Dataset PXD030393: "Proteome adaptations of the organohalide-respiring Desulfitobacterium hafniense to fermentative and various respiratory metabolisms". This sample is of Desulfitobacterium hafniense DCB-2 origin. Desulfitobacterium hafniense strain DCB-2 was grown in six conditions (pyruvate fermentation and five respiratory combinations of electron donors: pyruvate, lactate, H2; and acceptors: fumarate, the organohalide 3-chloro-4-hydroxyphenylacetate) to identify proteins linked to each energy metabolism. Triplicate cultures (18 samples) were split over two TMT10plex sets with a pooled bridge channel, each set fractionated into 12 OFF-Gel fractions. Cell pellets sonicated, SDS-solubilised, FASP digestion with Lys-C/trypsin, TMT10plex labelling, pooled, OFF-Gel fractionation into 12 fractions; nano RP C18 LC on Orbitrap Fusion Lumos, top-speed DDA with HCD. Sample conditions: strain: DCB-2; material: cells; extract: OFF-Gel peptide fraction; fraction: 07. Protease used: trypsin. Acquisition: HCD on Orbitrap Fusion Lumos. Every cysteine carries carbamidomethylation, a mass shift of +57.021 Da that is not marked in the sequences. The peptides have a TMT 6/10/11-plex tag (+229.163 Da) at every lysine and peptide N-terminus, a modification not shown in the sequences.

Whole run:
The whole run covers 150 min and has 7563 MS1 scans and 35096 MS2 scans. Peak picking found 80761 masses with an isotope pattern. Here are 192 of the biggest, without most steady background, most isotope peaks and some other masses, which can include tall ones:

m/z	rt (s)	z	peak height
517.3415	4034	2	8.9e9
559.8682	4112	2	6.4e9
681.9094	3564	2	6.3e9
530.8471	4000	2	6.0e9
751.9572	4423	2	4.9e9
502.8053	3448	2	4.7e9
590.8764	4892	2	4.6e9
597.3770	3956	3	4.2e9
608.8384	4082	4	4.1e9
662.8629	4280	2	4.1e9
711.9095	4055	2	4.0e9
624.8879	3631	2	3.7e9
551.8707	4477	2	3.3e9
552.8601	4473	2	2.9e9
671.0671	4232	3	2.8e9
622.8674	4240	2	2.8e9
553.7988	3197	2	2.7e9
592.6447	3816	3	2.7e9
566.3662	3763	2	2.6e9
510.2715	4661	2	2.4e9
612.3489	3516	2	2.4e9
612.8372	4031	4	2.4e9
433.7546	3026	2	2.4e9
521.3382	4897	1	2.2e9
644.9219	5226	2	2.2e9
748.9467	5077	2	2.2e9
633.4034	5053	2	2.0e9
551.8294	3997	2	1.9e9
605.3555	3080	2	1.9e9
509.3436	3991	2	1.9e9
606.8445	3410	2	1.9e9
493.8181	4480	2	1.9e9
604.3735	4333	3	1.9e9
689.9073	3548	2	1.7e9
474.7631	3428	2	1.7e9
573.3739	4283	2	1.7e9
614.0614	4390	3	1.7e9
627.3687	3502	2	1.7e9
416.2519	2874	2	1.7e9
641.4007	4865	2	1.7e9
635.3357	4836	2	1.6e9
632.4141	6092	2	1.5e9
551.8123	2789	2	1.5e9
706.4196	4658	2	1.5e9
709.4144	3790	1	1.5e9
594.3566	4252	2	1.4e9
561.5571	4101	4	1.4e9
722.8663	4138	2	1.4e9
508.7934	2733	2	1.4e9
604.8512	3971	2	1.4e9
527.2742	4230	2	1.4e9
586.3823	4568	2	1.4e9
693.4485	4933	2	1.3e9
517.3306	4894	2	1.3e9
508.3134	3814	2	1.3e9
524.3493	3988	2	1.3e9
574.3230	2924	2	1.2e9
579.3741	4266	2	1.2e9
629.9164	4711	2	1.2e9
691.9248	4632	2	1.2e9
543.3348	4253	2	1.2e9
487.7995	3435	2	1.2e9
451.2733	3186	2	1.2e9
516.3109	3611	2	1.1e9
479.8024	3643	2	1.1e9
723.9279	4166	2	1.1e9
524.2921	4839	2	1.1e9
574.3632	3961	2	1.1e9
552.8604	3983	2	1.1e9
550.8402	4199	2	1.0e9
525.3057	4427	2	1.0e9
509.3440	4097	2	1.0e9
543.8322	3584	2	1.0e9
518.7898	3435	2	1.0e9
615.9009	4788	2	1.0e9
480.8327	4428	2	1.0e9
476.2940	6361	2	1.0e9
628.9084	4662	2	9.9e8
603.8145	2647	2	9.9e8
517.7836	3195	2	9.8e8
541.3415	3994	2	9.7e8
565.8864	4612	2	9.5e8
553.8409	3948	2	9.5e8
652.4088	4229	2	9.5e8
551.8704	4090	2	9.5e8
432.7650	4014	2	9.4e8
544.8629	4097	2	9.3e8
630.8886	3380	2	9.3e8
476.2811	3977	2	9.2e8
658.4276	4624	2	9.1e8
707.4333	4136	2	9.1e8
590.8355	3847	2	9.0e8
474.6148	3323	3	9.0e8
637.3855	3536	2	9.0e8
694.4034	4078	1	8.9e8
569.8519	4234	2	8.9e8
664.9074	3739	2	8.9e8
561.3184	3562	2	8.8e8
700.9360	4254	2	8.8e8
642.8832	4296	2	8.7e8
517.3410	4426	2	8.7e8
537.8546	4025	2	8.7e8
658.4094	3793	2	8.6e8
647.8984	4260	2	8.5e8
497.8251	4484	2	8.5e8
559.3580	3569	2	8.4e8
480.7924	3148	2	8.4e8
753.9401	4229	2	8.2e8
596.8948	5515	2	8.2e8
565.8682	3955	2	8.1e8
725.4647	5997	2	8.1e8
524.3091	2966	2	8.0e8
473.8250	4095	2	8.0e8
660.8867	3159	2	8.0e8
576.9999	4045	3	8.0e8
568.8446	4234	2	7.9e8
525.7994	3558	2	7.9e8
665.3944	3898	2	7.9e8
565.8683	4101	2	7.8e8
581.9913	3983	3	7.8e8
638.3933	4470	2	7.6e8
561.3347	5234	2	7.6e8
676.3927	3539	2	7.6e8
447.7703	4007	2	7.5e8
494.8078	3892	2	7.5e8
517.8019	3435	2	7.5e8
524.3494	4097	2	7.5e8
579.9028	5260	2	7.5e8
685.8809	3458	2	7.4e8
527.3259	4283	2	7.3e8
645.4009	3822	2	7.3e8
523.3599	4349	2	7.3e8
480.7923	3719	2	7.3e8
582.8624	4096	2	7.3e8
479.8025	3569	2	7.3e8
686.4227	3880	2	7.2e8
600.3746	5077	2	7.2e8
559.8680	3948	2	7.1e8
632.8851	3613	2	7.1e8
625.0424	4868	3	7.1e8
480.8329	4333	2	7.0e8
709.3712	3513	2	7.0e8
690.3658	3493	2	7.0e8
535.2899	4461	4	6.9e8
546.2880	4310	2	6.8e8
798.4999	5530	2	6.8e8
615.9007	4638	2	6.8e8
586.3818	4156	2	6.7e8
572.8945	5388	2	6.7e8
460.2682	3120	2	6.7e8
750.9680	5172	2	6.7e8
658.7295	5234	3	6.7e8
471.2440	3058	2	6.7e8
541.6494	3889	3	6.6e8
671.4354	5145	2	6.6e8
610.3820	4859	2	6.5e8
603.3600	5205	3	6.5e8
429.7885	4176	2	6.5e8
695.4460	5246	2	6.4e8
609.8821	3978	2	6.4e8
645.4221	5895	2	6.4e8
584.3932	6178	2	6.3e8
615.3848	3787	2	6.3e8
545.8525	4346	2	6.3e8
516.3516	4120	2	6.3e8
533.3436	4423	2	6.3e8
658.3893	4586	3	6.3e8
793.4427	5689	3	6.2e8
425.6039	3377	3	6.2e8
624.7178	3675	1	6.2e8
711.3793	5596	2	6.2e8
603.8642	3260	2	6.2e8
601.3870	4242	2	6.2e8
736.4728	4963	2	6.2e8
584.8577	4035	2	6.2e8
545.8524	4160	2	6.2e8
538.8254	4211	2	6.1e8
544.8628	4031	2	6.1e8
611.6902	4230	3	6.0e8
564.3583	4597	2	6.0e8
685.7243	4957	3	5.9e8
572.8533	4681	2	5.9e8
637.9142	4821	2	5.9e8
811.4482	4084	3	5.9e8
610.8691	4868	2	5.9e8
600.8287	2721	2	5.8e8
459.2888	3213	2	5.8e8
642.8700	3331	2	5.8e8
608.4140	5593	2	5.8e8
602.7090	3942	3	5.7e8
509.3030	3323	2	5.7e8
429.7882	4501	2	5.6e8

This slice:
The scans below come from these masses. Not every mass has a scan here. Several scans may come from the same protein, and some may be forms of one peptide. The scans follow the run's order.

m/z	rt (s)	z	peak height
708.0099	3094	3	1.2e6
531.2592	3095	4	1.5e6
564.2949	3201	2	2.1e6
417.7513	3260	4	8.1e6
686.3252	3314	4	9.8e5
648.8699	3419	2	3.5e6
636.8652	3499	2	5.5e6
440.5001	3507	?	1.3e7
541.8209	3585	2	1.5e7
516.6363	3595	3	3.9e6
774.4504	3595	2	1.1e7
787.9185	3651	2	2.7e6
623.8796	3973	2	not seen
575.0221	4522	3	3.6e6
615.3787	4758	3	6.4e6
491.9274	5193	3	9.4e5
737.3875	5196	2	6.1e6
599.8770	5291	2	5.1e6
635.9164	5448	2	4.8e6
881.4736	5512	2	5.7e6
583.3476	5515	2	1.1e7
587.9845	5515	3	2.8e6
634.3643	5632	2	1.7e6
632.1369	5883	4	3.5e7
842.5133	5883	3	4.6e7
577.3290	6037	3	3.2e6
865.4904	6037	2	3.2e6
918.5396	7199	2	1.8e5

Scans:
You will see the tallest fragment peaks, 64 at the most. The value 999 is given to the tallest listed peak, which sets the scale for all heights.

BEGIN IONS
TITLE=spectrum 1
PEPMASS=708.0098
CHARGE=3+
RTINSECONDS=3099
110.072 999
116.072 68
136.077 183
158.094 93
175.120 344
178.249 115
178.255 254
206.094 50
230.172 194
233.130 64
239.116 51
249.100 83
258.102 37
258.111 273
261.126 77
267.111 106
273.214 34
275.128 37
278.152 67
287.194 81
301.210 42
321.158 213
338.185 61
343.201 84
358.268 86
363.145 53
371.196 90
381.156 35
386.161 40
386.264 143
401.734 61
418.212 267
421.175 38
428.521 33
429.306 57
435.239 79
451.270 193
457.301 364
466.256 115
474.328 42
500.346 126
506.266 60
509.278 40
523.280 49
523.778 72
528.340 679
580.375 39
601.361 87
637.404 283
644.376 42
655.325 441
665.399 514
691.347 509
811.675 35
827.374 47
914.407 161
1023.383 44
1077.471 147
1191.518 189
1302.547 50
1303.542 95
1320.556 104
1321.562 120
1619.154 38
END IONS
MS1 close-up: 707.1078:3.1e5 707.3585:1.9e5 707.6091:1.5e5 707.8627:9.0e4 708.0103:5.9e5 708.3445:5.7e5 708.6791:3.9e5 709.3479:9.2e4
Suggested sequence: GVAAHHENYSGDGYPYR
ID confidence: firm, 99%
Close rivals: -
Protein: Metal dependent phosphohydrolase (Dhaf_4085, B8FT78)
Annotation: immonium H 110.07 | immonium Y 136.08 | y1-NH3 158.09 | y1 175.12 | whole tag 230.17 | internal YP-CO 233.13 | internal HE-CO 239.12 | internal HE-H2O 249.10 | internal YP 261.13 | internal HE 267.11 | internal HH 275.13 | b1 287.19 | y2-NH3 321.16 | y2 338.19 | a2 358.27 | internal HEN-H2O 363.15 | internal HEN 381.16 | b2 386.26 | b6++ 401.73 | y3-NH3 418.21 | a3 429.31 | y3 435.24 | b3 457.30 | b7++ 466.26 | a4 500.35 | b8++ 523.28 | b4 528.34 | a5 637.40 | y5 655.33 | b5 665.40 | y7 827.37 | y8 914.41 | y9 1077.47 | y10 1191.52 | y11-H2O 1302.55 | y11-NH3 1303.54 | y11 1320.56 | y11 isotope 1321.56

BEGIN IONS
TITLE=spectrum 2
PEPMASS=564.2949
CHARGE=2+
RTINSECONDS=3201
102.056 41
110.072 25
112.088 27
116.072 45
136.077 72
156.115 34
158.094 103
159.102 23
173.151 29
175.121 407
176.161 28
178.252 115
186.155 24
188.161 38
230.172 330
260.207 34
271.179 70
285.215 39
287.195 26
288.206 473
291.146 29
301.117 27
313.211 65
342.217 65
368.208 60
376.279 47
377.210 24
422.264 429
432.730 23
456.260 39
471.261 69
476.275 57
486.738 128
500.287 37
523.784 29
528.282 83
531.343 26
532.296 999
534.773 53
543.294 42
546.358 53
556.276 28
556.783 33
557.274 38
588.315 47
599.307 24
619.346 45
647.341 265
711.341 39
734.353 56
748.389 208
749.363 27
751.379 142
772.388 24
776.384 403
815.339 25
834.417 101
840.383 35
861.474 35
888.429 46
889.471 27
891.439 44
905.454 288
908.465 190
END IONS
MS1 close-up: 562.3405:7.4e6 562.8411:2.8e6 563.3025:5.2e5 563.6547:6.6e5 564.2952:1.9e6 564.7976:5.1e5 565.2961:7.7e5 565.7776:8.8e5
Suggested sequence: M[+15.9949]YGNEIR
ID confidence: firm, 99%
Close rivals: -
Protein: Metal dependent phosphohydrolase (Dhaf_4085, B8FT78)
Annotation: immonium E 102.06 | immonium R-NH3 112.09 | immonium Y 136.08 | y1-NH3 158.09 | y1 175.12 | whole tag 230.17 | y2-NH3 271.18 | y2 288.21 | internal GNE 301.12 | b1 377.21 | b2-CH4SO 476.28 | precursor-CH4SO++ 532.30 | y5 588.32 | b4-CH4SO 647.34 | b4 711.34 | y6-NH3 734.35 | y6 751.38 | b5-CH4SO 776.38 | b5 840.38 | b6-CH4SO 889.47

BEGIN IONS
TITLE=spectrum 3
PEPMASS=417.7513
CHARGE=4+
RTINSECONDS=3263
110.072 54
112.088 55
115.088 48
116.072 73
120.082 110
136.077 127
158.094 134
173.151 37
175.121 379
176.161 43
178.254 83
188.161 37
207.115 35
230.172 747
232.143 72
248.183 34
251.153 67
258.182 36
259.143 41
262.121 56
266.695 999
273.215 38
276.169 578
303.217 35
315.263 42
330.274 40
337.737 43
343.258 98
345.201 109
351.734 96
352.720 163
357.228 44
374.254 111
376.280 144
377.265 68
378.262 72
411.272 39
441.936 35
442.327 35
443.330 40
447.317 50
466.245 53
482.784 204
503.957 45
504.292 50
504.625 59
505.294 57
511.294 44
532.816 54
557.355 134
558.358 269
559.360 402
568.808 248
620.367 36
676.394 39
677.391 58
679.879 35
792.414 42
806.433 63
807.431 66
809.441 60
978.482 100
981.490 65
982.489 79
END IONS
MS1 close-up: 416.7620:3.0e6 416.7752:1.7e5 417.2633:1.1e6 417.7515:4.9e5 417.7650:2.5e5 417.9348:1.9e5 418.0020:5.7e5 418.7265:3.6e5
Suggested sequence: DKFDGDKR
ID confidence: firm, 99%
Close rivals: -
Protein: DEAD/DEAH box helicase domain protein (Dhaf_0631, B8FV51)
Annotation: immonium R-NH3 112.09 | immonium F 120.08 | y1-NH3 158.09 | y1 175.12 | whole tag 230.17 | y2-NH3++ 258.18 | y2++ 266.70 | b1 345.20 | b2++ 351.73 | y4++ 352.72 | y7+++ 441.94 | b4++ 482.78 | b5++ 511.29 | b6++ 568.81 | internal KFD 620.37 | internal KFDG 677.39

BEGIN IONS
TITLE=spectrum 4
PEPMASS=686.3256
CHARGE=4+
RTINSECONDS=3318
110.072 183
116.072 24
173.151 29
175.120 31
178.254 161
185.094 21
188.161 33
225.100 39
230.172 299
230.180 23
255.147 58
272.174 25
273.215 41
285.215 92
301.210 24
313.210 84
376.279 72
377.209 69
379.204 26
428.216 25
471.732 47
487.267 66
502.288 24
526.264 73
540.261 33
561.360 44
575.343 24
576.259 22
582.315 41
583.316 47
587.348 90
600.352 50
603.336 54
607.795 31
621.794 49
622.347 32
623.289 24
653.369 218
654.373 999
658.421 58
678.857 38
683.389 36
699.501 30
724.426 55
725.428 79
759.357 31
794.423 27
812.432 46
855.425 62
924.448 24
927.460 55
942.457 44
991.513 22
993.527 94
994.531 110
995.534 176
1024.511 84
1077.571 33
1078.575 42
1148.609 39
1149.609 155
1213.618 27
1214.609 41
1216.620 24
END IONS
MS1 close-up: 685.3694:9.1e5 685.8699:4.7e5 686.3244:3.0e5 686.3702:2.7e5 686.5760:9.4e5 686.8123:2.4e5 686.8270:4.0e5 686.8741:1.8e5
Suggested sequence: ASGGTHDSHYFQHPDEM[+15.9949]ISGAPR
ID confidence: fair, 80%
Close rivals: ASGGTHDSHYFQHP[+15.9949]DEMISGAPR, speculative, 10%; ASGGTHDSHYFQH[+15.9949]PDEMISGAPR, speculative, 5%
Protein: DEAD/DEAH box helicase domain protein (Dhaf_0631, B8FV51)
Annotation under the best match: immonium H 110.07 | y1 175.12 | whole tag 230.17 | y2-NH3 255.15 | y2 272.17 | a1 273.22 | b1 301.21 | b7++ 428.22 | b8++ 471.73 | y5 487.27 | b4 502.29 | b9++ 540.26 | a5 575.34 | y6 600.35 | b5 603.34 | b10++ 621.79 | y7-CH4SO 683.39 | b12++ 759.36 | y8-CH4SO 812.43 | b7 855.43 | b8-H2O 924.45 | y9-CH4SO 927.46 | b8 942.46 | y10-CH4SO 1024.51

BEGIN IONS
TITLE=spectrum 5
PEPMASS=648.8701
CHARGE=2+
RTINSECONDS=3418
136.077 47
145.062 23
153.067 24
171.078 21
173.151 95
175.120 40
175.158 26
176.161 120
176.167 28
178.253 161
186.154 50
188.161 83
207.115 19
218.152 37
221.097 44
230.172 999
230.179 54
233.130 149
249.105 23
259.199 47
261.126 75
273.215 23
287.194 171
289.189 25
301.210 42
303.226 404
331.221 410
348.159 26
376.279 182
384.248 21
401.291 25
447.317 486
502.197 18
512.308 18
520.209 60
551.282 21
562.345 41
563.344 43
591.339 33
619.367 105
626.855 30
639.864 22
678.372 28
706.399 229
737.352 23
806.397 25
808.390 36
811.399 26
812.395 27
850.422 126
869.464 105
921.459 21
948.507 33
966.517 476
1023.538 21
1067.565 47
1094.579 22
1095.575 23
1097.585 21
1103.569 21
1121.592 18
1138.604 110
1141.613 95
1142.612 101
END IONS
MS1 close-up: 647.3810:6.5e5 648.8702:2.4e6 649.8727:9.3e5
Suggested sequence: TPYSGDAK
ID confidence: firm, 99%
Close rivals: -
Protein: DEAD/DEAH box helicase domain protein (Dhaf_0631, B8FV51)
Annotation: immonium Y 136.08 | internal SG 145.06 | whole tag 230.17 | internal PY-CO 233.13 | internal PY 261.13 | a1 303.23 | b1 331.22 | internal PYS 348.16 | y1 376.28 | y2 447.32 | internal PYSGD 520.21 | y3 562.35 | a3 563.34 | b3 591.34 | y4 619.37 | precursor-H2O++ 639.86 | b4 678.37 | y5 706.40 | b6 850.42 | y6 869.46 | b7 921.46 | y7-H2O 948.51 | y7 966.52

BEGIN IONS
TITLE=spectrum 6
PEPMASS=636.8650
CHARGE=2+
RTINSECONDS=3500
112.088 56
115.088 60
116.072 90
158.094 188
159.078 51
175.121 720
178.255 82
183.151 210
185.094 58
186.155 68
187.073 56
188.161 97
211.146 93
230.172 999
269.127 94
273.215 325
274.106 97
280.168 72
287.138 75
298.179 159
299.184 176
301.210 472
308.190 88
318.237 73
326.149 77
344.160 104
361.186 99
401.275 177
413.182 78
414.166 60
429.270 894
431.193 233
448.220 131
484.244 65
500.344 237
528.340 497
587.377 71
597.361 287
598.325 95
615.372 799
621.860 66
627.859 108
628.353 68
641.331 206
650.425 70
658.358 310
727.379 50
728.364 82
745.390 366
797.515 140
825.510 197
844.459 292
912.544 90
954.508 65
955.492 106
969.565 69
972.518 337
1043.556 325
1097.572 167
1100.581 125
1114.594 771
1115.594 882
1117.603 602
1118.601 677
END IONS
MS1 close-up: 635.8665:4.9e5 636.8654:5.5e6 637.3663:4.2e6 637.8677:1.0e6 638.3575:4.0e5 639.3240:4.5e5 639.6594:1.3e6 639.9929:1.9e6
Suggested sequence: AQVSPISGER
ID confidence: firm, 99%
Close rivals: -
Protein: histidine kinase (Dhaf_4049, B8FT43)
Annotation: immonium R-NH3 112.09 | y1-NH3 158.09 | internal GE-CO 159.08 | y1 175.12 | internal PI-CO 183.15 | internal SP 185.09 | internal GE 187.07 | internal PI 211.15 | whole tag 230.17 | a1 273.22 | internal SGE 274.11 | internal SPI-H2O 280.17 | y2-NH3 287.14 | internal SPI 298.18 | b1 301.21 | y3-NH3 344.16 | y3 361.19 | a2 401.28 | b2 429.27 | y4-NH3 431.19 | y4 448.22 | internal PISGE 484.24 | a3 500.34 | b3 528.34 | a4 587.38 | b4-H2O 597.36 | b4 615.37 | precursor-H2O++ 627.86 | precursor-NH3++ 628.35 | y6-NH3 641.33 | y6 658.36 | y7-H2O 727.38 | y7-NH3 728.36 | y7 745.39 | a6 797.52 | b6 825.51 | y8 844.46 | b7 912.54 | y9-H2O 954.51 | y9-NH3 955.49 | b8 969.57 | y9 972.52

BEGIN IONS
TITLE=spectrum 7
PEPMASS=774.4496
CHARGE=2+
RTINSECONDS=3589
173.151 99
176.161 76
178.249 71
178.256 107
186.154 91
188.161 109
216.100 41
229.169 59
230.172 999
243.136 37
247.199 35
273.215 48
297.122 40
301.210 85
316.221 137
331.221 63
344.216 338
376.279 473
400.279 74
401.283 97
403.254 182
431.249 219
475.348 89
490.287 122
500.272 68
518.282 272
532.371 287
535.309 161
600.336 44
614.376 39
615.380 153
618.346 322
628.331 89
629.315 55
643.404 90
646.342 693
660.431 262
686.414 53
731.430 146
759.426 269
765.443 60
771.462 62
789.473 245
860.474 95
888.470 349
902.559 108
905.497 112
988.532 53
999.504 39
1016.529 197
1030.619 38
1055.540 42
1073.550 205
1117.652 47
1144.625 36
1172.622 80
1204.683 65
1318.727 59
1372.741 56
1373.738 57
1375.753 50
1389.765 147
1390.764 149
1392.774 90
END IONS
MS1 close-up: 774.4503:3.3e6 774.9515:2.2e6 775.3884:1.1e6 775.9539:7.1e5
Suggested sequence: NSSQIEQGVK
ID confidence: firm, 99%
Close rivals: -
Protein: DEAD/DEAH box helicase domain protein (Dhaf_0631, B8FV51)
Annotation: internal SQ 216.10 | whole tag 230.17 | internal IE 243.14 | a1 316.22 | b1 344.22 | y1 376.28 | a2 403.25 | b2 431.25 | y2 475.35 | a3 490.29 | b3-H2O 500.27 | b3 518.28 | y3 532.37 | a4 618.35 | b4-H2O 628.33 | b4-NH3 629.32 | y4-NH3 643.40 | b4 646.34 | y4 660.43 | a5 731.43 | b5 759.43 | precursor-H2O++ 765.44 | y5-H2O 771.46 | y5 789.47 | a6 860.47 | b6 888.47 | y6 902.56 | a7 988.53 | b7-NH3 999.50 | b7 1016.53 | y7 1030.62 | b8-H2O 1055.54 | b8 1073.55 | y8 1117.65 | a9 1144.63 | b9 1172.62 | y9 1204.68

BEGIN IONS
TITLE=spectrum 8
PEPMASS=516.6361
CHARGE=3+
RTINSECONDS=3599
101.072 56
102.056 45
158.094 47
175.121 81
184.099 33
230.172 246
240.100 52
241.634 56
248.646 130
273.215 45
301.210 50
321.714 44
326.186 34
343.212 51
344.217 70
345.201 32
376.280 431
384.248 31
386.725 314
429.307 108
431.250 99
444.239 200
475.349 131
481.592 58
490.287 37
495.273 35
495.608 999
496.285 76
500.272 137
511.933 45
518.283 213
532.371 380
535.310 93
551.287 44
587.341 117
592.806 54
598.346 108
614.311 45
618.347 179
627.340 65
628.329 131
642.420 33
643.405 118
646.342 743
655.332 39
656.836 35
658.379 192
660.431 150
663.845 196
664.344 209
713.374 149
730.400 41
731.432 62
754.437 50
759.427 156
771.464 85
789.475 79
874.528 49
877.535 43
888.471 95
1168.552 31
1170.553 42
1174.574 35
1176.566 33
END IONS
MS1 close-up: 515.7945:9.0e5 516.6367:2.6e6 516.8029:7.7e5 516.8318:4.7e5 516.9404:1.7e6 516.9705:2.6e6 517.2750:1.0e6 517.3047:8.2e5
The same neutral mass as scan 7, in a different charge state and at about the same time. Shared peaks include scan 7's b4, b5, b6, y1, y2, y3, y4 and y5.
Suggested sequence: NSSQIEQGVK
ID confidence: firm, 99%
Close rivals: -
Protein: DEAD/DEAH box helicase domain protein (Dhaf_0631, B8FV51)
Annotation: immonium Q 101.07 | immonium E 102.06 | whole tag 230.17 | b1 344.22 | y1 376.28 | y5-NH3++ 386.73 | b2 431.25 | y2 475.35 | a3 490.29 | b3-H2O 500.27 | b3 518.28 | y3 532.37 | a4 618.35 | b4-H2O 628.33 | y4-H2O 642.42 | y4-NH3 643.41 | b4 646.34 | y4 660.43 | a5 731.43 | b5 759.43 | y5-H2O 771.46 | y5 789.48 | b6 888.47

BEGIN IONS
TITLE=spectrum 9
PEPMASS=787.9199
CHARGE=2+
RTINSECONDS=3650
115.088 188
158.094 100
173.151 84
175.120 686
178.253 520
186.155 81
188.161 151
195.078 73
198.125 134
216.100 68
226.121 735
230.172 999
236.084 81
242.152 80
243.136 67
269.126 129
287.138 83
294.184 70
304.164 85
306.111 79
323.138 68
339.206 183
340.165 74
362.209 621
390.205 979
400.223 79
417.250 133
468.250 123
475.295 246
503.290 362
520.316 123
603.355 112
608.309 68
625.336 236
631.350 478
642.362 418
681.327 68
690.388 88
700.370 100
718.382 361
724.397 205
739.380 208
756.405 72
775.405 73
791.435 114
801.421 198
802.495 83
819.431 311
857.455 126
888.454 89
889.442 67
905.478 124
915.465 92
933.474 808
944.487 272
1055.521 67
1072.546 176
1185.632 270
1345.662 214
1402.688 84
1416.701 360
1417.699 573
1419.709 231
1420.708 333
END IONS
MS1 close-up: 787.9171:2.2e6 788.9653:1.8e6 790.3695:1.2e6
Suggested sequence: CLQSTNPQIER
ID confidence: firm, 99%
Close rivals: -
Protein: Transcriptional regulator, CdaR (Dhaf_1182, B8G125)
Annotation: y1-NH3 158.09 | y1 175.12 | internal PQ-CO 198.13 | internal QS 216.10 | internal PQ 226.12 | whole tag 230.17 | internal LQ 242.15 | internal IE 243.14 | y2-NH3 287.14 | y2 304.16 | internal PQI 339.21 | internal NPQ 340.17 | a1 362.21 | b1 390.21 | y3-NH3 400.22 | y3 417.25 | internal PQIE 468.25 | a2 475.30 | b2 503.29 | a3 603.36 | y5-NH3 625.34 | b3 631.35 | y5 642.36 | a4 690.39 | b4-H2O 700.37 | b4 718.38 | y6-NH3 739.38 | y6 756.41 | a5 791.44 | b5-H2O 801.42 | b5 819.43 | y7 857.46 | a6 905.48 | b6-H2O 915.47 | b6 933.47 | y8 944.49 | y9-NH3 1055.52 | y9 1072.55 | y10 1185.63

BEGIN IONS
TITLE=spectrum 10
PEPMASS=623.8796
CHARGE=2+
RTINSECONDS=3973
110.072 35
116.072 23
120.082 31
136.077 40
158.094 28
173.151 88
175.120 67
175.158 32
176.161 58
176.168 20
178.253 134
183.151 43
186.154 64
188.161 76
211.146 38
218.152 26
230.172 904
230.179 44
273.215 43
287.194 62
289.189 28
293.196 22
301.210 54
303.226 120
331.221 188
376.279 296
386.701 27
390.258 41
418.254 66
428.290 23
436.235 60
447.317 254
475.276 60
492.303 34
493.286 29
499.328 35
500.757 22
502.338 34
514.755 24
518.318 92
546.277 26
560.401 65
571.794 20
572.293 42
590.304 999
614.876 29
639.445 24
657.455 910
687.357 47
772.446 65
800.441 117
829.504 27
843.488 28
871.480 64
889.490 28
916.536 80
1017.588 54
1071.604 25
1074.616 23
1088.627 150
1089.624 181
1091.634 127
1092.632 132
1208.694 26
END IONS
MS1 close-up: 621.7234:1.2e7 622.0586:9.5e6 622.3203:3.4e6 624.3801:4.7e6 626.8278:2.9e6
Suggested sequence: TSGDPLAK
ID confidence: firm, 99%
Close rivals: -
Protein: UBA/THIF-type NAD/FAD binding protein (Dhaf_1368, B8G2A6)
Annotation: internal PL-CO 183.15 | internal PL 211.15 | whole tag 230.17 | a1 303.23 | b1 331.22 | y1 376.28 | a2 390.26 | b2 418.25 | y2 447.32 | b3 475.28 | y3 560.40 | b4-H2O 572.29 | b4 590.30 | precursor-H2O++ 614.88 | y4-H2O 639.45 | y4 657.46 | b5 687.36 | a6 772.45 | b6 800.44 | y6 829.50 | a7 843.49 | b7 871.48 | y7 916.54

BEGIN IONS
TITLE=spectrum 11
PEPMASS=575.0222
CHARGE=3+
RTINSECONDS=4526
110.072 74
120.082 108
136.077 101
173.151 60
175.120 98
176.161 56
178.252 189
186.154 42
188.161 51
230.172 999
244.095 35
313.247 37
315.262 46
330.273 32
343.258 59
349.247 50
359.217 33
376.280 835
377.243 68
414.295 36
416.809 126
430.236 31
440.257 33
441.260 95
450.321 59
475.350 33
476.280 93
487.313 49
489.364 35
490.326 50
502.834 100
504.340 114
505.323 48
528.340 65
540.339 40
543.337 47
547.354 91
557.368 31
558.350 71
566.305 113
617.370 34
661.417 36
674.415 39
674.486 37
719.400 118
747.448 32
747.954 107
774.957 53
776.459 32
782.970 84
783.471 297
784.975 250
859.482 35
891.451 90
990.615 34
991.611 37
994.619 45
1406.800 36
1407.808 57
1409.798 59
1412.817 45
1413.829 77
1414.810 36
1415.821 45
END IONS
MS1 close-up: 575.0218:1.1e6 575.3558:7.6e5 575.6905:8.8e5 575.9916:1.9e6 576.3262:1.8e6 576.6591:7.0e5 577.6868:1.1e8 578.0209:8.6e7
Suggested sequence: FLNDGDKVK
ID confidence: firm, 99%
Close rivals: -
Protein: Translation initiation factor IF-3 (infC, B8FZK0)
Annotation: immonium F 120.08 | whole tag 230.17 | a1 349.25 | y1 376.28 | b1 377.24 | y3++ 416.81 | y2 475.35 | b2 490.33 | y5++ 502.83 | y7++ 617.37 | b4 719.40 | b6 891.45

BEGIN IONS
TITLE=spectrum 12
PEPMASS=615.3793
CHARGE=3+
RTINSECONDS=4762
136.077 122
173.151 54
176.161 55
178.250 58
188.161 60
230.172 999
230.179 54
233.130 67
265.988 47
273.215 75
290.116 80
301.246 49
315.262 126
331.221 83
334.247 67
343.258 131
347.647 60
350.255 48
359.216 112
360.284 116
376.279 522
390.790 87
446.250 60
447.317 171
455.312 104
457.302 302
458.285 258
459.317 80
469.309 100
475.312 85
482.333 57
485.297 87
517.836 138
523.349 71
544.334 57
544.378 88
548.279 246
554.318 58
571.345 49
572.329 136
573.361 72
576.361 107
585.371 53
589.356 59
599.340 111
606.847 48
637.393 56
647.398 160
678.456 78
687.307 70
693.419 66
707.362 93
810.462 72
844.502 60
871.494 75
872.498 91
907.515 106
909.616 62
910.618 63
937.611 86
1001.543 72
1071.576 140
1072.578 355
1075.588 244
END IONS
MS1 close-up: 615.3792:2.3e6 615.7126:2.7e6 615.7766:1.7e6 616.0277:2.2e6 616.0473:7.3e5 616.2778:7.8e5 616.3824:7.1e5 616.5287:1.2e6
Suggested sequence: IRPVIEPYAEAK
ID confidence: firm, 99%
Close rivals: -
Protein: histidine kinase (Dhaf_4049, B8FT43)
Annotation: immonium Y 136.08 | whole tag 230.17 | a1 315.26 | b1 343.26 | y1 376.28 | y2 447.32 | b6++ 469.31 | b2-NH3 482.33 | b7++ 517.84 | y3 576.36 | y4 647.40 | b4-NH3 678.46 | y5 810.46 | y6 907.52 | a6 909.62 | a6 isotope 910.62 | b6 937.61

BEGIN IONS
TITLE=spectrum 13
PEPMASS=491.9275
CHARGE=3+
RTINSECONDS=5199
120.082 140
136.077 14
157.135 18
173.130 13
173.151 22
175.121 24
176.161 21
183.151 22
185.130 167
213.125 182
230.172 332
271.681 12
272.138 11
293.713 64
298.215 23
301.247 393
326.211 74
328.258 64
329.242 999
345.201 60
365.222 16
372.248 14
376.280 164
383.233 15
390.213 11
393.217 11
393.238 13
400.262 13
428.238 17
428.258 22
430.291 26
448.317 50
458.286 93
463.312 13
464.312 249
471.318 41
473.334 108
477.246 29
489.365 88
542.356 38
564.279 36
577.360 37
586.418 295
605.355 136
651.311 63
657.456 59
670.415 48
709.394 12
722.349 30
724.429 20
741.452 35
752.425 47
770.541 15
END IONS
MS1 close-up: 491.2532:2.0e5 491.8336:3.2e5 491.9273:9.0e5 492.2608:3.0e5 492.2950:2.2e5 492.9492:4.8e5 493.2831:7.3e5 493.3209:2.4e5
Suggested sequence: DLFFASSSTNR
ID confidence: firm, 99%
Close rivals: -
Protein: DEAD/DEAH box helicase domain protein (Dhaf_0631, B8FV51)
Annotation: immonium F 120.08 | y1 175.12 | whole tag 230.17 | y2-NH3 272.14 | b1 345.20 | y3 390.21 | a2 430.29 | b2 458.29 | y4 477.25 | y5 564.28 | a3 577.36 | b3 605.36 | y6 651.31 | y7 722.35 | a4 724.43 | b4 752.43

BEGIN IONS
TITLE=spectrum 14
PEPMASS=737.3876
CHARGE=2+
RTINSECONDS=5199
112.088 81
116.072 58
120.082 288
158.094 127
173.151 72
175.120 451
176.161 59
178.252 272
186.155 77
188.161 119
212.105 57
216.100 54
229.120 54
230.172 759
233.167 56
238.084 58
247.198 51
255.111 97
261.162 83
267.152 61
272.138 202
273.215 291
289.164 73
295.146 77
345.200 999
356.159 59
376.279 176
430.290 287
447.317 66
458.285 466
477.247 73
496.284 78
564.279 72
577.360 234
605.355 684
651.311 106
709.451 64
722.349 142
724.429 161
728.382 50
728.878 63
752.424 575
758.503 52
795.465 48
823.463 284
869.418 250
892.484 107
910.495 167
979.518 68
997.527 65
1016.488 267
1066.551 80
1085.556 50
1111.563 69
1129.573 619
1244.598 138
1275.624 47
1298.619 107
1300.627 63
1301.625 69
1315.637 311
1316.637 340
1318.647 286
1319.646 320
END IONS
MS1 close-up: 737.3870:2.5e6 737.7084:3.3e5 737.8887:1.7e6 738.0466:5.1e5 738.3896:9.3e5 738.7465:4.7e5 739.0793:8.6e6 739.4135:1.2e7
Same neutral mass as scan 13, in a different charge state and at about the same time. Recurring here: that scan's b2, b3, b4, y1, y4, y5, y6 and y7.
Suggested sequence: DLFFASSSTNR
ID confidence: firm, 99%
Close rivals: -
Protein: DEAD/DEAH box helicase domain protein (Dhaf_0631, B8FV51)
Annotation: immonium R-NH3 112.09 | immonium F 120.08 | y1-NH3 158.09 | y1 175.12 | internal TN 216.10 | whole tag 230.17 | internal LF-CO 233.17 | internal LF 261.16 | internal FF-CO 267.15 | y2-NH3 272.14 | y2 289.16 | internal FF 295.15 | b1 345.20 | a2 430.29 | b2 458.29 | y4 477.25 | y5 564.28 | a3 577.36 | b3 605.36 | y6 651.31 | y7 722.35 | a4 724.43 | precursor-H2O++ 728.38 | precursor-NH3++ 728.88 | b4 752.42 | a5 795.47 | b5 823.46 | y8 869.42 | b6-H2O 892.48 | b6 910.50 | b7-H2O 979.52 | b7 997.53 | y9 1016.49 | b8-H2O 1066.55 | y10-H2O 1111.56 | y10 1129.57

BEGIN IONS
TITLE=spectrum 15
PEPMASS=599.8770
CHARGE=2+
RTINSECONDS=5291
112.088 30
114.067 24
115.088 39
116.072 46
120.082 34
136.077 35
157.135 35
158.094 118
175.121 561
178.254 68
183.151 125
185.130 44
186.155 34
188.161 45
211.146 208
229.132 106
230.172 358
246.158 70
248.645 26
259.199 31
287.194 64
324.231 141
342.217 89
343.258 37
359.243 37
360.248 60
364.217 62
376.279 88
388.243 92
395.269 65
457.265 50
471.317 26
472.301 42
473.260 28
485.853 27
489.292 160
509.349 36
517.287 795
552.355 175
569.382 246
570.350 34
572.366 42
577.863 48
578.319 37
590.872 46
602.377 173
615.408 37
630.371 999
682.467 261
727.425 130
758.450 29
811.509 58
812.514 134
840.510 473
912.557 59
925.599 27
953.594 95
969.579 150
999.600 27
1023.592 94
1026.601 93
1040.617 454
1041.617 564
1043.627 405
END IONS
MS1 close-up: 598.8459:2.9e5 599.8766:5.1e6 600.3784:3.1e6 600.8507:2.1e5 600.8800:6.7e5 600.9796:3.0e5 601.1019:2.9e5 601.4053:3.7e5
Suggested sequence: GTEIPLLAR
ID confidence: firm, 99%
Close rivals: -
Protein: Metal dependent phosphohydrolase (Dhaf_4085, B8FT78)
Annotation: immonium R-NH3 112.09 | internal LA-CO 157.14 | y1-NH3 158.09 | y1 175.12 | internal IP-CO 183.15 | internal LA 185.13 | internal IP 211.15 | y2-NH3 229.13 | whole tag 230.17 | y2 246.16 | a1 259.20 | b1 287.19 | internal IPL 324.23 | y3-NH3 342.22 | y3 359.24 | a2 360.25 | b2 388.24 | internal PLLA 395.27 | a3 489.29 | b3 517.29 | y5-NH3 552.36 | y5 569.38 | precursor-H2O++ 590.87 | a4 602.38 | b4 630.37 | y6 682.47 | b5 727.43 | y7 811.51 | a6 812.51 | b6 840.51 | y8 912.56 | a7 925.60 | b7 953.59

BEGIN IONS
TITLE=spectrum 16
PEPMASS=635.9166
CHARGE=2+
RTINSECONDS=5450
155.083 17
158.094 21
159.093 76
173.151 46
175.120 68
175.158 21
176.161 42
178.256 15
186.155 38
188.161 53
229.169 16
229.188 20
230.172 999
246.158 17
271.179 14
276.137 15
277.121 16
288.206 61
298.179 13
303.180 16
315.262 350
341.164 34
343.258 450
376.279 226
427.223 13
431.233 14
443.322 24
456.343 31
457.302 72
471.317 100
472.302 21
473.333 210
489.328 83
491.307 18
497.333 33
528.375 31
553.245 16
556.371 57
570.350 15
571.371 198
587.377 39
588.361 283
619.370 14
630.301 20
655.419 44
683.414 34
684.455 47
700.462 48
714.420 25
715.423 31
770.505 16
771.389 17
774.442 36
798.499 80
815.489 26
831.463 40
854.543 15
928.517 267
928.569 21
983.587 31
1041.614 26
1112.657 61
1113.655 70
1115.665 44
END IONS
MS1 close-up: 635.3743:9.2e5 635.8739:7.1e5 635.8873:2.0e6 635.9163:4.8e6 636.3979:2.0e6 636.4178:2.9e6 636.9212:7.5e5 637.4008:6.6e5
Suggested sequence: ILDINPK
ID confidence: firm, 99%
Close rivals: -
Protein: UBA/THIF-type NAD/FAD binding protein (Dhaf_1368, B8G2A6)
Annotation: whole tag 230.17 | a1 315.26 | b1 343.26 | y1 376.28 | b2 456.34 | y2 473.33 | y3-NH3 570.35 | b3 571.37 | y3 587.38 | b4 684.46 | y4 700.46 | a5 770.51 | b5 798.50 | y5 815.49 | y6 928.57

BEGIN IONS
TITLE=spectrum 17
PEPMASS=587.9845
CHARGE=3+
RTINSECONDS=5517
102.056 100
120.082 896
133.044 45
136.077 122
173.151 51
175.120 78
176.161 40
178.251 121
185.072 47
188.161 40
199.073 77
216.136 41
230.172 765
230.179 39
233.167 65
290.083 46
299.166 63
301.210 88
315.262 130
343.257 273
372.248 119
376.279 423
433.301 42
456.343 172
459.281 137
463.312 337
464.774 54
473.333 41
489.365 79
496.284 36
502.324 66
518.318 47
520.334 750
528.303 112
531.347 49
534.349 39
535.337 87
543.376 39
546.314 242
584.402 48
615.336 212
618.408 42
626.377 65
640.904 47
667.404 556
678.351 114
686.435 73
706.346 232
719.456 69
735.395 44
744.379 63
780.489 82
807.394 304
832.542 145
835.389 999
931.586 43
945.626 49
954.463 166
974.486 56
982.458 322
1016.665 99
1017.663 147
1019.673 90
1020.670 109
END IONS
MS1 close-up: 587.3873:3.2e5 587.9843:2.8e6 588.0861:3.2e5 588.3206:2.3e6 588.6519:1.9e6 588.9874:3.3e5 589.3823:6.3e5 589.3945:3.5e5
Suggested sequence: AASSCEFLFGSK
ID confidence: firm, 99%
Close rivals: -
Protein: DEAD/DEAH box helicase domain protein (Dhaf_0631, B8FV51)
Annotation: immonium E 102.06 | immonium F 120.08 | immonium C(cam) 133.04 | whole tag 230.17 | internal CE 290.08 | b1 301.21 | b2 372.25 | y1 376.28 | b3 459.28 | y2 463.31 | y3-H2O 502.32 | a4 518.32 | y3 520.33 | b4-H2O 528.30 | b4 546.31 | y4 667.40 | a5 678.35 | b5 706.35 | y5 780.49 | a6 807.39 | b6 835.39 | a7 954.46 | b7 982.46

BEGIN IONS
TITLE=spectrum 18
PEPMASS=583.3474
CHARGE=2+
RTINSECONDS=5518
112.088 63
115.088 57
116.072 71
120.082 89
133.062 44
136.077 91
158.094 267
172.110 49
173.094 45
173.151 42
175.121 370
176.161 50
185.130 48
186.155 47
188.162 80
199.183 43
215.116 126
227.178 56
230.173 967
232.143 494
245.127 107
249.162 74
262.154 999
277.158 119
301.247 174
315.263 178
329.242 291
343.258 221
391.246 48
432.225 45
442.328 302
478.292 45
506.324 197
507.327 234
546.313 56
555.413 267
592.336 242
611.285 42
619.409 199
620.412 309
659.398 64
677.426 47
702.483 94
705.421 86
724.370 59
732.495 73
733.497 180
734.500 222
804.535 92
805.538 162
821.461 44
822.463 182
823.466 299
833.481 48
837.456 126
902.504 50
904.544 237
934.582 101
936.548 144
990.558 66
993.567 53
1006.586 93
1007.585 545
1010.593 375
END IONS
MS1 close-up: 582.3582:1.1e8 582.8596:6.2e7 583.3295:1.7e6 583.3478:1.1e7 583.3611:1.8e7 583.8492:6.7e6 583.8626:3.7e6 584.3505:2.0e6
Suggested sequence: VLLFSDSR
ID confidence: firm, 99%
Close rivals: -
Protein: DEAD/DEAH box helicase domain protein (Dhaf_0631, B8FV51)
Annotation: immonium R-NH3 112.09 | immonium F 120.08 | y1-NH3 158.09 | y1 175.12 | whole tag 230.17 | y2-NH3 245.13 | y2 262.15 | a1 301.25 | b1 329.24 | b2 442.33 | b3 555.41 | y5 611.29 | b4 702.48 | y6 724.37 | y7 837.46 | b6 904.54

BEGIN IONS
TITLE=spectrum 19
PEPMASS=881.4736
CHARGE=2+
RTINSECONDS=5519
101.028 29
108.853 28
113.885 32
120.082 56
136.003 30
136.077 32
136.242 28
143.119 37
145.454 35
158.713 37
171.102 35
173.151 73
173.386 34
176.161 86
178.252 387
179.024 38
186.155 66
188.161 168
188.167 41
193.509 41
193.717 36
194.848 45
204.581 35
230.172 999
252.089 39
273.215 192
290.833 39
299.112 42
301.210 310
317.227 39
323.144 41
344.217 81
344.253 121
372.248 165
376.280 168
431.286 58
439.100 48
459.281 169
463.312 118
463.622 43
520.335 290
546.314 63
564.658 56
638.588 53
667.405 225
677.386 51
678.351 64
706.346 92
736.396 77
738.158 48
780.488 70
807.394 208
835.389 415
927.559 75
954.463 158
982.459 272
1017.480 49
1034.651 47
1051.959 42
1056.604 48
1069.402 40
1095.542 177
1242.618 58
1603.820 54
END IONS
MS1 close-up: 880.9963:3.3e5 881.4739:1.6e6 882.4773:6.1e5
Same neutral mass as scan 17, in a different charge state and at about the same time. The peaks in common include scan 17's b5, b6, b7, y1, y2, y3, y4 and y5.
Suggested sequence: AASSCEFLFGSK
ID confidence: firm, 99%
Close rivals: -
Protein: DEAD/DEAH box helicase domain protein (Dhaf_0631, B8FV51)
Annotation: immonium F 120.08 | whole tag 230.17 | a1 273.22 | b1 301.21 | a2 344.25 | b2 372.25 | y1 376.28 | a3 431.29 | b3 459.28 | y2 463.31 | y3 520.34 | b4 546.31 | y4 667.41 | a5 678.35 | b5 706.35 | y5 780.49 | a6 807.39 | b6 835.39 | y6 927.56 | a7 954.46 | b7 982.46 | y7 1056.60 | b8 1095.54 | b9 1242.62

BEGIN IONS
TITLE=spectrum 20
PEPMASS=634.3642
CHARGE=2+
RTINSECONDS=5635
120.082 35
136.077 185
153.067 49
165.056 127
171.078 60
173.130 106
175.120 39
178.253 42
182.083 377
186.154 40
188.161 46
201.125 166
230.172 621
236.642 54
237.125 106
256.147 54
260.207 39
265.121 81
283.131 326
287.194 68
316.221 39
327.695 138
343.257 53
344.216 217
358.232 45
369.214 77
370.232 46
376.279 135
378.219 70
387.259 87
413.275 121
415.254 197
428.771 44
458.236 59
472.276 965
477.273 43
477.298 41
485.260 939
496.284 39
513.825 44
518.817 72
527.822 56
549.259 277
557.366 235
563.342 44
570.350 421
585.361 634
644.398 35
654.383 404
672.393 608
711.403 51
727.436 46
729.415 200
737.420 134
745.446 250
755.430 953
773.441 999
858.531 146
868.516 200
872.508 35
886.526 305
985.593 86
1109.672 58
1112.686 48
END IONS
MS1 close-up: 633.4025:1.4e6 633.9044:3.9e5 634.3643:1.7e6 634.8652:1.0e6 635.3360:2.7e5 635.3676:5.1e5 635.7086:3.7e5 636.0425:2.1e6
Suggested sequence: NAGISTIVTY
ID confidence: firm, 99%
Close rivals: -
Protein: DEAD/DEAH box helicase domain protein (Dhaf_0631, B8FV51)
Annotation: immonium Y 136.08 | internal IS-CO 173.13 | y1 182.08 | internal IS 201.13 | whole tag 230.17 | y2-H2O 265.12 | y2 283.13 | a1 316.22 | b1 344.22 | a2 387.26 | b2 415.25 | b3 472.28 | y4-H2O 477.27 | a4 557.37 | b4 585.36 | a5 644.40 | b5-H2O 654.38 | b5 672.39 | a6 745.45 | b6-H2O 755.43 | b6 773.44 | a7 858.53 | b7-H2O 868.52 | b7 886.53 | b8 985.59

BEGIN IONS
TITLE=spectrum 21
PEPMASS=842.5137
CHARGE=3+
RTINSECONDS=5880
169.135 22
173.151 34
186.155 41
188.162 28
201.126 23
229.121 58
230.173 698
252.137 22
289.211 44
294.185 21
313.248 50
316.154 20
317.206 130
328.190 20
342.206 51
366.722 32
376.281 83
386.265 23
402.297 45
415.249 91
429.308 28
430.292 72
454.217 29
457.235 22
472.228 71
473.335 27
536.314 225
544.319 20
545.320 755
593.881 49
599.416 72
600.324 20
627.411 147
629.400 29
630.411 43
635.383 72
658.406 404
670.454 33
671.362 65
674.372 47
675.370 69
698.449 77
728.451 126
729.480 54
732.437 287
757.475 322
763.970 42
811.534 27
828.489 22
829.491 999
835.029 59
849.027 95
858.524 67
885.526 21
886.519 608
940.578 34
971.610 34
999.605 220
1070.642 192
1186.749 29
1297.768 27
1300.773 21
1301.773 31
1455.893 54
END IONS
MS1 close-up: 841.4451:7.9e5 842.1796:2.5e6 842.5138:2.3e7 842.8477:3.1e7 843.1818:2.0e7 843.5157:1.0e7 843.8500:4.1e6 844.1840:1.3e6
Suggested sequence: SLDLVEIAPTAKPPVCK
ID confidence: firm, 99%
Close rivals: -
Protein: Translation initiation factor IF-3 (infC, B8FZK0)
Annotation: internal LD-CO 201.13 | internal LD 229.12 | whole tag 230.17 | a1 289.21 | internal PPV 294.19 | b1 317.21 | internal DLV 328.19 | internal LDL 342.21 | y4++ 366.72 | y1 376.28 | a2 402.30 | y5++ 415.25 | internal AK 429.31 | b2 430.29 | internal PPVC 454.22 | internal DLVE 457.24 | y2 536.31 | b3 545.32 | y6++ 593.88 | internal PTAK 627.41 | y7++ 629.40 | a4 630.41 | y3 635.38 | b4 658.41 | y9++ 728.45 | a5 729.48 | y4 732.44 | b5 757.48 | y10++ 763.97 | y5 829.49 | b12++ 849.03 | a6 858.52 | b6 886.52 | a7 971.61 | b7 999.61 | b8 1070.64 | y6 1186.75 | y9 1455.89

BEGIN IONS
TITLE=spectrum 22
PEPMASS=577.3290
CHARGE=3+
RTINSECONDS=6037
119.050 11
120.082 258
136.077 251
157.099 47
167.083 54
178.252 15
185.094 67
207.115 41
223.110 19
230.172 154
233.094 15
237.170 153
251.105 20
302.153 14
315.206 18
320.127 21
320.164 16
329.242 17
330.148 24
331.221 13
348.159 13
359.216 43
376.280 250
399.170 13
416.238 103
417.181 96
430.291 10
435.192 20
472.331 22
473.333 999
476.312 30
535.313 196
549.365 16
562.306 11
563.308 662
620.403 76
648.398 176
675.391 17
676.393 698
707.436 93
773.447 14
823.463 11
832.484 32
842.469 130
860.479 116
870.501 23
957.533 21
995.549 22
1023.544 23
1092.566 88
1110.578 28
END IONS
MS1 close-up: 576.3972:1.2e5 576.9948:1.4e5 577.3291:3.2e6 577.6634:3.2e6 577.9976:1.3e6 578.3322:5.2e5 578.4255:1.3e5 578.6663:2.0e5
Suggested sequence: EGFIPSYSFPK
ID confidence: firm, 99%
Close rivals: -
Protein: DEAD/DEAH box helicase domain protein (Dhaf_0631, B8FV51)
Annotation: immonium F 120.08 | immonium Y 136.08 | internal PS-CO 157.10 | internal PS-H2O 167.08 | internal PS 185.09 | internal SY-CO 223.11 | whole tag 230.17 | internal SY-H2O 233.09 | y2++ 237.17 | internal SY 251.11 | internal PSY-H2O 330.15 | a1 331.22 | internal PSY 348.16 | b1 359.22 | y1 376.28 | b2 416.24 | internal PSYS 435.19 | y2 473.33 | a3 535.31 | b3 563.31 | y3 620.40 | a4 648.40 | b4 676.39 | y4 707.44 | b5 773.45 | a6 832.48 | b6-H2O 842.47 | b6 860.48 | y5 870.50 | y6 957.53 | a7 995.55 | b7 1023.54 | b8-H2O 1092.57 | b8 1110.58

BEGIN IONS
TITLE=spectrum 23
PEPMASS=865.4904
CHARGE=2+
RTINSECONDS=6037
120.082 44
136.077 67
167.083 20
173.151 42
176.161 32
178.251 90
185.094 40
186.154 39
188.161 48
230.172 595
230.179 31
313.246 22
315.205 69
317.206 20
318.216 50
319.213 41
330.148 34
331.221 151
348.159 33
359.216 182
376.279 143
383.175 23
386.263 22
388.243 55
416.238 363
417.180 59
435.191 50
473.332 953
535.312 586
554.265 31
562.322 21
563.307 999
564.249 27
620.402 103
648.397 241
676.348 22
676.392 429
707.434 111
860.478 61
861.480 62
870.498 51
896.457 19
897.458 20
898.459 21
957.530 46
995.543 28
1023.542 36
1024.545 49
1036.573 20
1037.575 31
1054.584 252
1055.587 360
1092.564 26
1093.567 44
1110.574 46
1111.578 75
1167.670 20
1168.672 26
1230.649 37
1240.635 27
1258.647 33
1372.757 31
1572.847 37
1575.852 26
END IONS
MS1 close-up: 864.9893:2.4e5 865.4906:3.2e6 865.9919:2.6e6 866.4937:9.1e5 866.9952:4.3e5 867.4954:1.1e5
Same neutral mass as scan 22, at another charge and at about the same time. Shared peaks include that scan's b7, b8, y1, y2, y3, y4, y5 and y6.
Suggested sequence: EGFIPSYSFPK
ID confidence: firm, 99%
Close rivals: -
Protein: DEAD/DEAH box helicase domain protein (Dhaf_0631, B8FV51)
Annotation: immonium F 120.08 | immonium Y 136.08 | internal PS-H2O 167.08 | internal PS 185.09 | whole tag 230.17 | internal PSY-H2O 330.15 | a1 331.22 | internal PSY 348.16 | b1 359.22 | y1 376.28 | a2 388.24 | b2 416.24 | internal PSYS 435.19 | y2 473.33 | a3 535.31 | b3 563.31 | y3 620.40 | a4 648.40 | b4 676.39 | y4 707.43 | b6 860.48 | b6 isotope 861.48 | y5 870.50 | y6 957.53 | a7 995.54 | b7 1023.54 | y7-H2O 1036.57 | y7 1054.58 | b8-H2O 1092.56 | b8 1110.57 | y8 1167.67 | y8 isotope 1168.67

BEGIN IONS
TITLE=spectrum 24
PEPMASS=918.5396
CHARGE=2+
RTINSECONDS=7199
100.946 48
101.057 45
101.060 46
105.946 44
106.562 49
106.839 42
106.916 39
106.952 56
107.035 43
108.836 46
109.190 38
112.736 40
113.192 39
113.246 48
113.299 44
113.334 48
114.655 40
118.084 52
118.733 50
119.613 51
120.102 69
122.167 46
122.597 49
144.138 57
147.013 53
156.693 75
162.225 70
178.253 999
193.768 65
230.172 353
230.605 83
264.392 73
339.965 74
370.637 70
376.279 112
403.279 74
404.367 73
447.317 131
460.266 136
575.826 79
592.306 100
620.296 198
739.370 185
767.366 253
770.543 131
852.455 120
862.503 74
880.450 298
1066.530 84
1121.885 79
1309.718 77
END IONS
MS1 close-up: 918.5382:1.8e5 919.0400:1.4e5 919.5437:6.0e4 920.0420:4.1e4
Suggested sequence: TECFLWPIIAK
ID confidence: firm, 99%
Close rivals: -
Protein: DEAD/DEAH box helicase domain protein (Dhaf_0631, B8FV51)
Annotation: whole tag 230.17 | y1 376.28 | y2 447.32 | b2 460.27 | a3 592.31 | b3 620.30 | a4 739.37 | b4 767.37 | y5 770.54 | a5 852.46 | b5 880.45 | b6 1066.53

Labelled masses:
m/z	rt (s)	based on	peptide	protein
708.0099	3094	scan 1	GVAAHHENYSGDGYPYR	Metal dependent phosphohydrolase (B8FT78)
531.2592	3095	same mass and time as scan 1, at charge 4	GVAAHHENYSGDGYPYR	Metal dependent phosphohydrolase (B8FT78)
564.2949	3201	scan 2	M[+15.9949]YGNEIR	Metal dependent phosphohydrolase (B8FT78)
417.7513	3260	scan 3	DKFDGDKR	DEAD/DEAH box helicase domain protein (B8FV51)
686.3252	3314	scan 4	ASGGTHDSHYFQHPDEM[+15.9949]ISGAPR (site uncertain)	DEAD/DEAH box helicase domain protein (B8FV51)
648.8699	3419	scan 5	TPYSGDAK	DEAD/DEAH box helicase domain protein (B8FV51)
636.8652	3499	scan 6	AQVSPISGER	histidine kinase (B8FT43)
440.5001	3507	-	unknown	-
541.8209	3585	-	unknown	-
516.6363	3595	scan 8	NSSQIEQGVK	DEAD/DEAH box helicase domain protein (B8FV51)
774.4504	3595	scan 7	NSSQIEQGVK	DEAD/DEAH box helicase domain protein (B8FV51)
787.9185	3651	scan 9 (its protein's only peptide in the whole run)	CLQSTNPQIER	Transcriptional regulator, CdaR (B8G125) (rests on one peptide)
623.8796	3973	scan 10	TSGDPLAK	UBA/THIF-type NAD/FAD binding protein (B8G2A6)
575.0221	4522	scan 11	FLNDGDKVK	infC
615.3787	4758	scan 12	IRPVIEPYAEAK	histidine kinase (B8FT43)
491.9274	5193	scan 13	DLFFASSSTNR	DEAD/DEAH box helicase domain protein (B8FV51)
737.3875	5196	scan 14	DLFFASSSTNR	DEAD/DEAH box helicase domain protein (B8FV51)
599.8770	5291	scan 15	GTEIPLLAR	Metal dependent phosphohydrolase (B8FT78)
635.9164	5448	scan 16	ILDINPK	UBA/THIF-type NAD/FAD binding protein (B8G2A6)
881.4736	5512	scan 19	AASSCEFLFGSK	DEAD/DEAH box helicase domain protein (B8FV51)
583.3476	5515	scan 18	VLLFSDSR	DEAD/DEAH box helicase domain protein (B8FV51)
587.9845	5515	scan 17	AASSCEFLFGSK	DEAD/DEAH box helicase domain protein (B8FV51)
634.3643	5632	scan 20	NAGISTIVTY	DEAD/DEAH box helicase domain protein (B8FV51)
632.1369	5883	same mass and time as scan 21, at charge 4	SLDLVEIAPTAKPPVCK	infC
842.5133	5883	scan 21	SLDLVEIAPTAKPPVCK	infC
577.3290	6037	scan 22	EGFIPSYSFPK	DEAD/DEAH box helicase domain protein (B8FV51)
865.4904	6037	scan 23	EGFIPSYSFPK	DEAD/DEAH box helicase domain protein (B8FV51)
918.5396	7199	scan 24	TECFLWPIIAK	DEAD/DEAH box helicase domain protein (B8FV51)

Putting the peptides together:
- Scans 1, 2 and 15: 3 peptides of Metal dependent phosphohydrolase (Dhaf_4085, B8FT78). These scans cover residues 1-7, 123-139 and 142-150 of its 223 residues.
- Scans 3, 4, 5, 7, 8, 13, 14, 17, 18, 19, 20, 22, 23 and 24: 10 peptides of DEAD/DEAH box helicase domain protein (Dhaf_0631, B8FV51). These scans cover residues 72-81, 126-136, 204-211, 396-407, 733-740, 804-811, 969-979, 1142-1174 and 1281-1291 of its 1740 residues.
- Scans 6 and 12: 2 peptides of histidine kinase (Dhaf_4049, B8FT43). These scans cover residues 198-207 and 314-325 of its 468 residues.
- Scans 10 and 16: 2 peptides of UBA/THIF-type NAD/FAD binding protein (Dhaf_1368, B8G2A6). These scans cover residues 85-91 and 164-171 of its 255 residues.
- Scans 11 and 21: 2 peptides of Translation initiation factor IF-3 (infC, B8FZK0). These scans cover residues 69-85 and 136-144 of its 198 residues.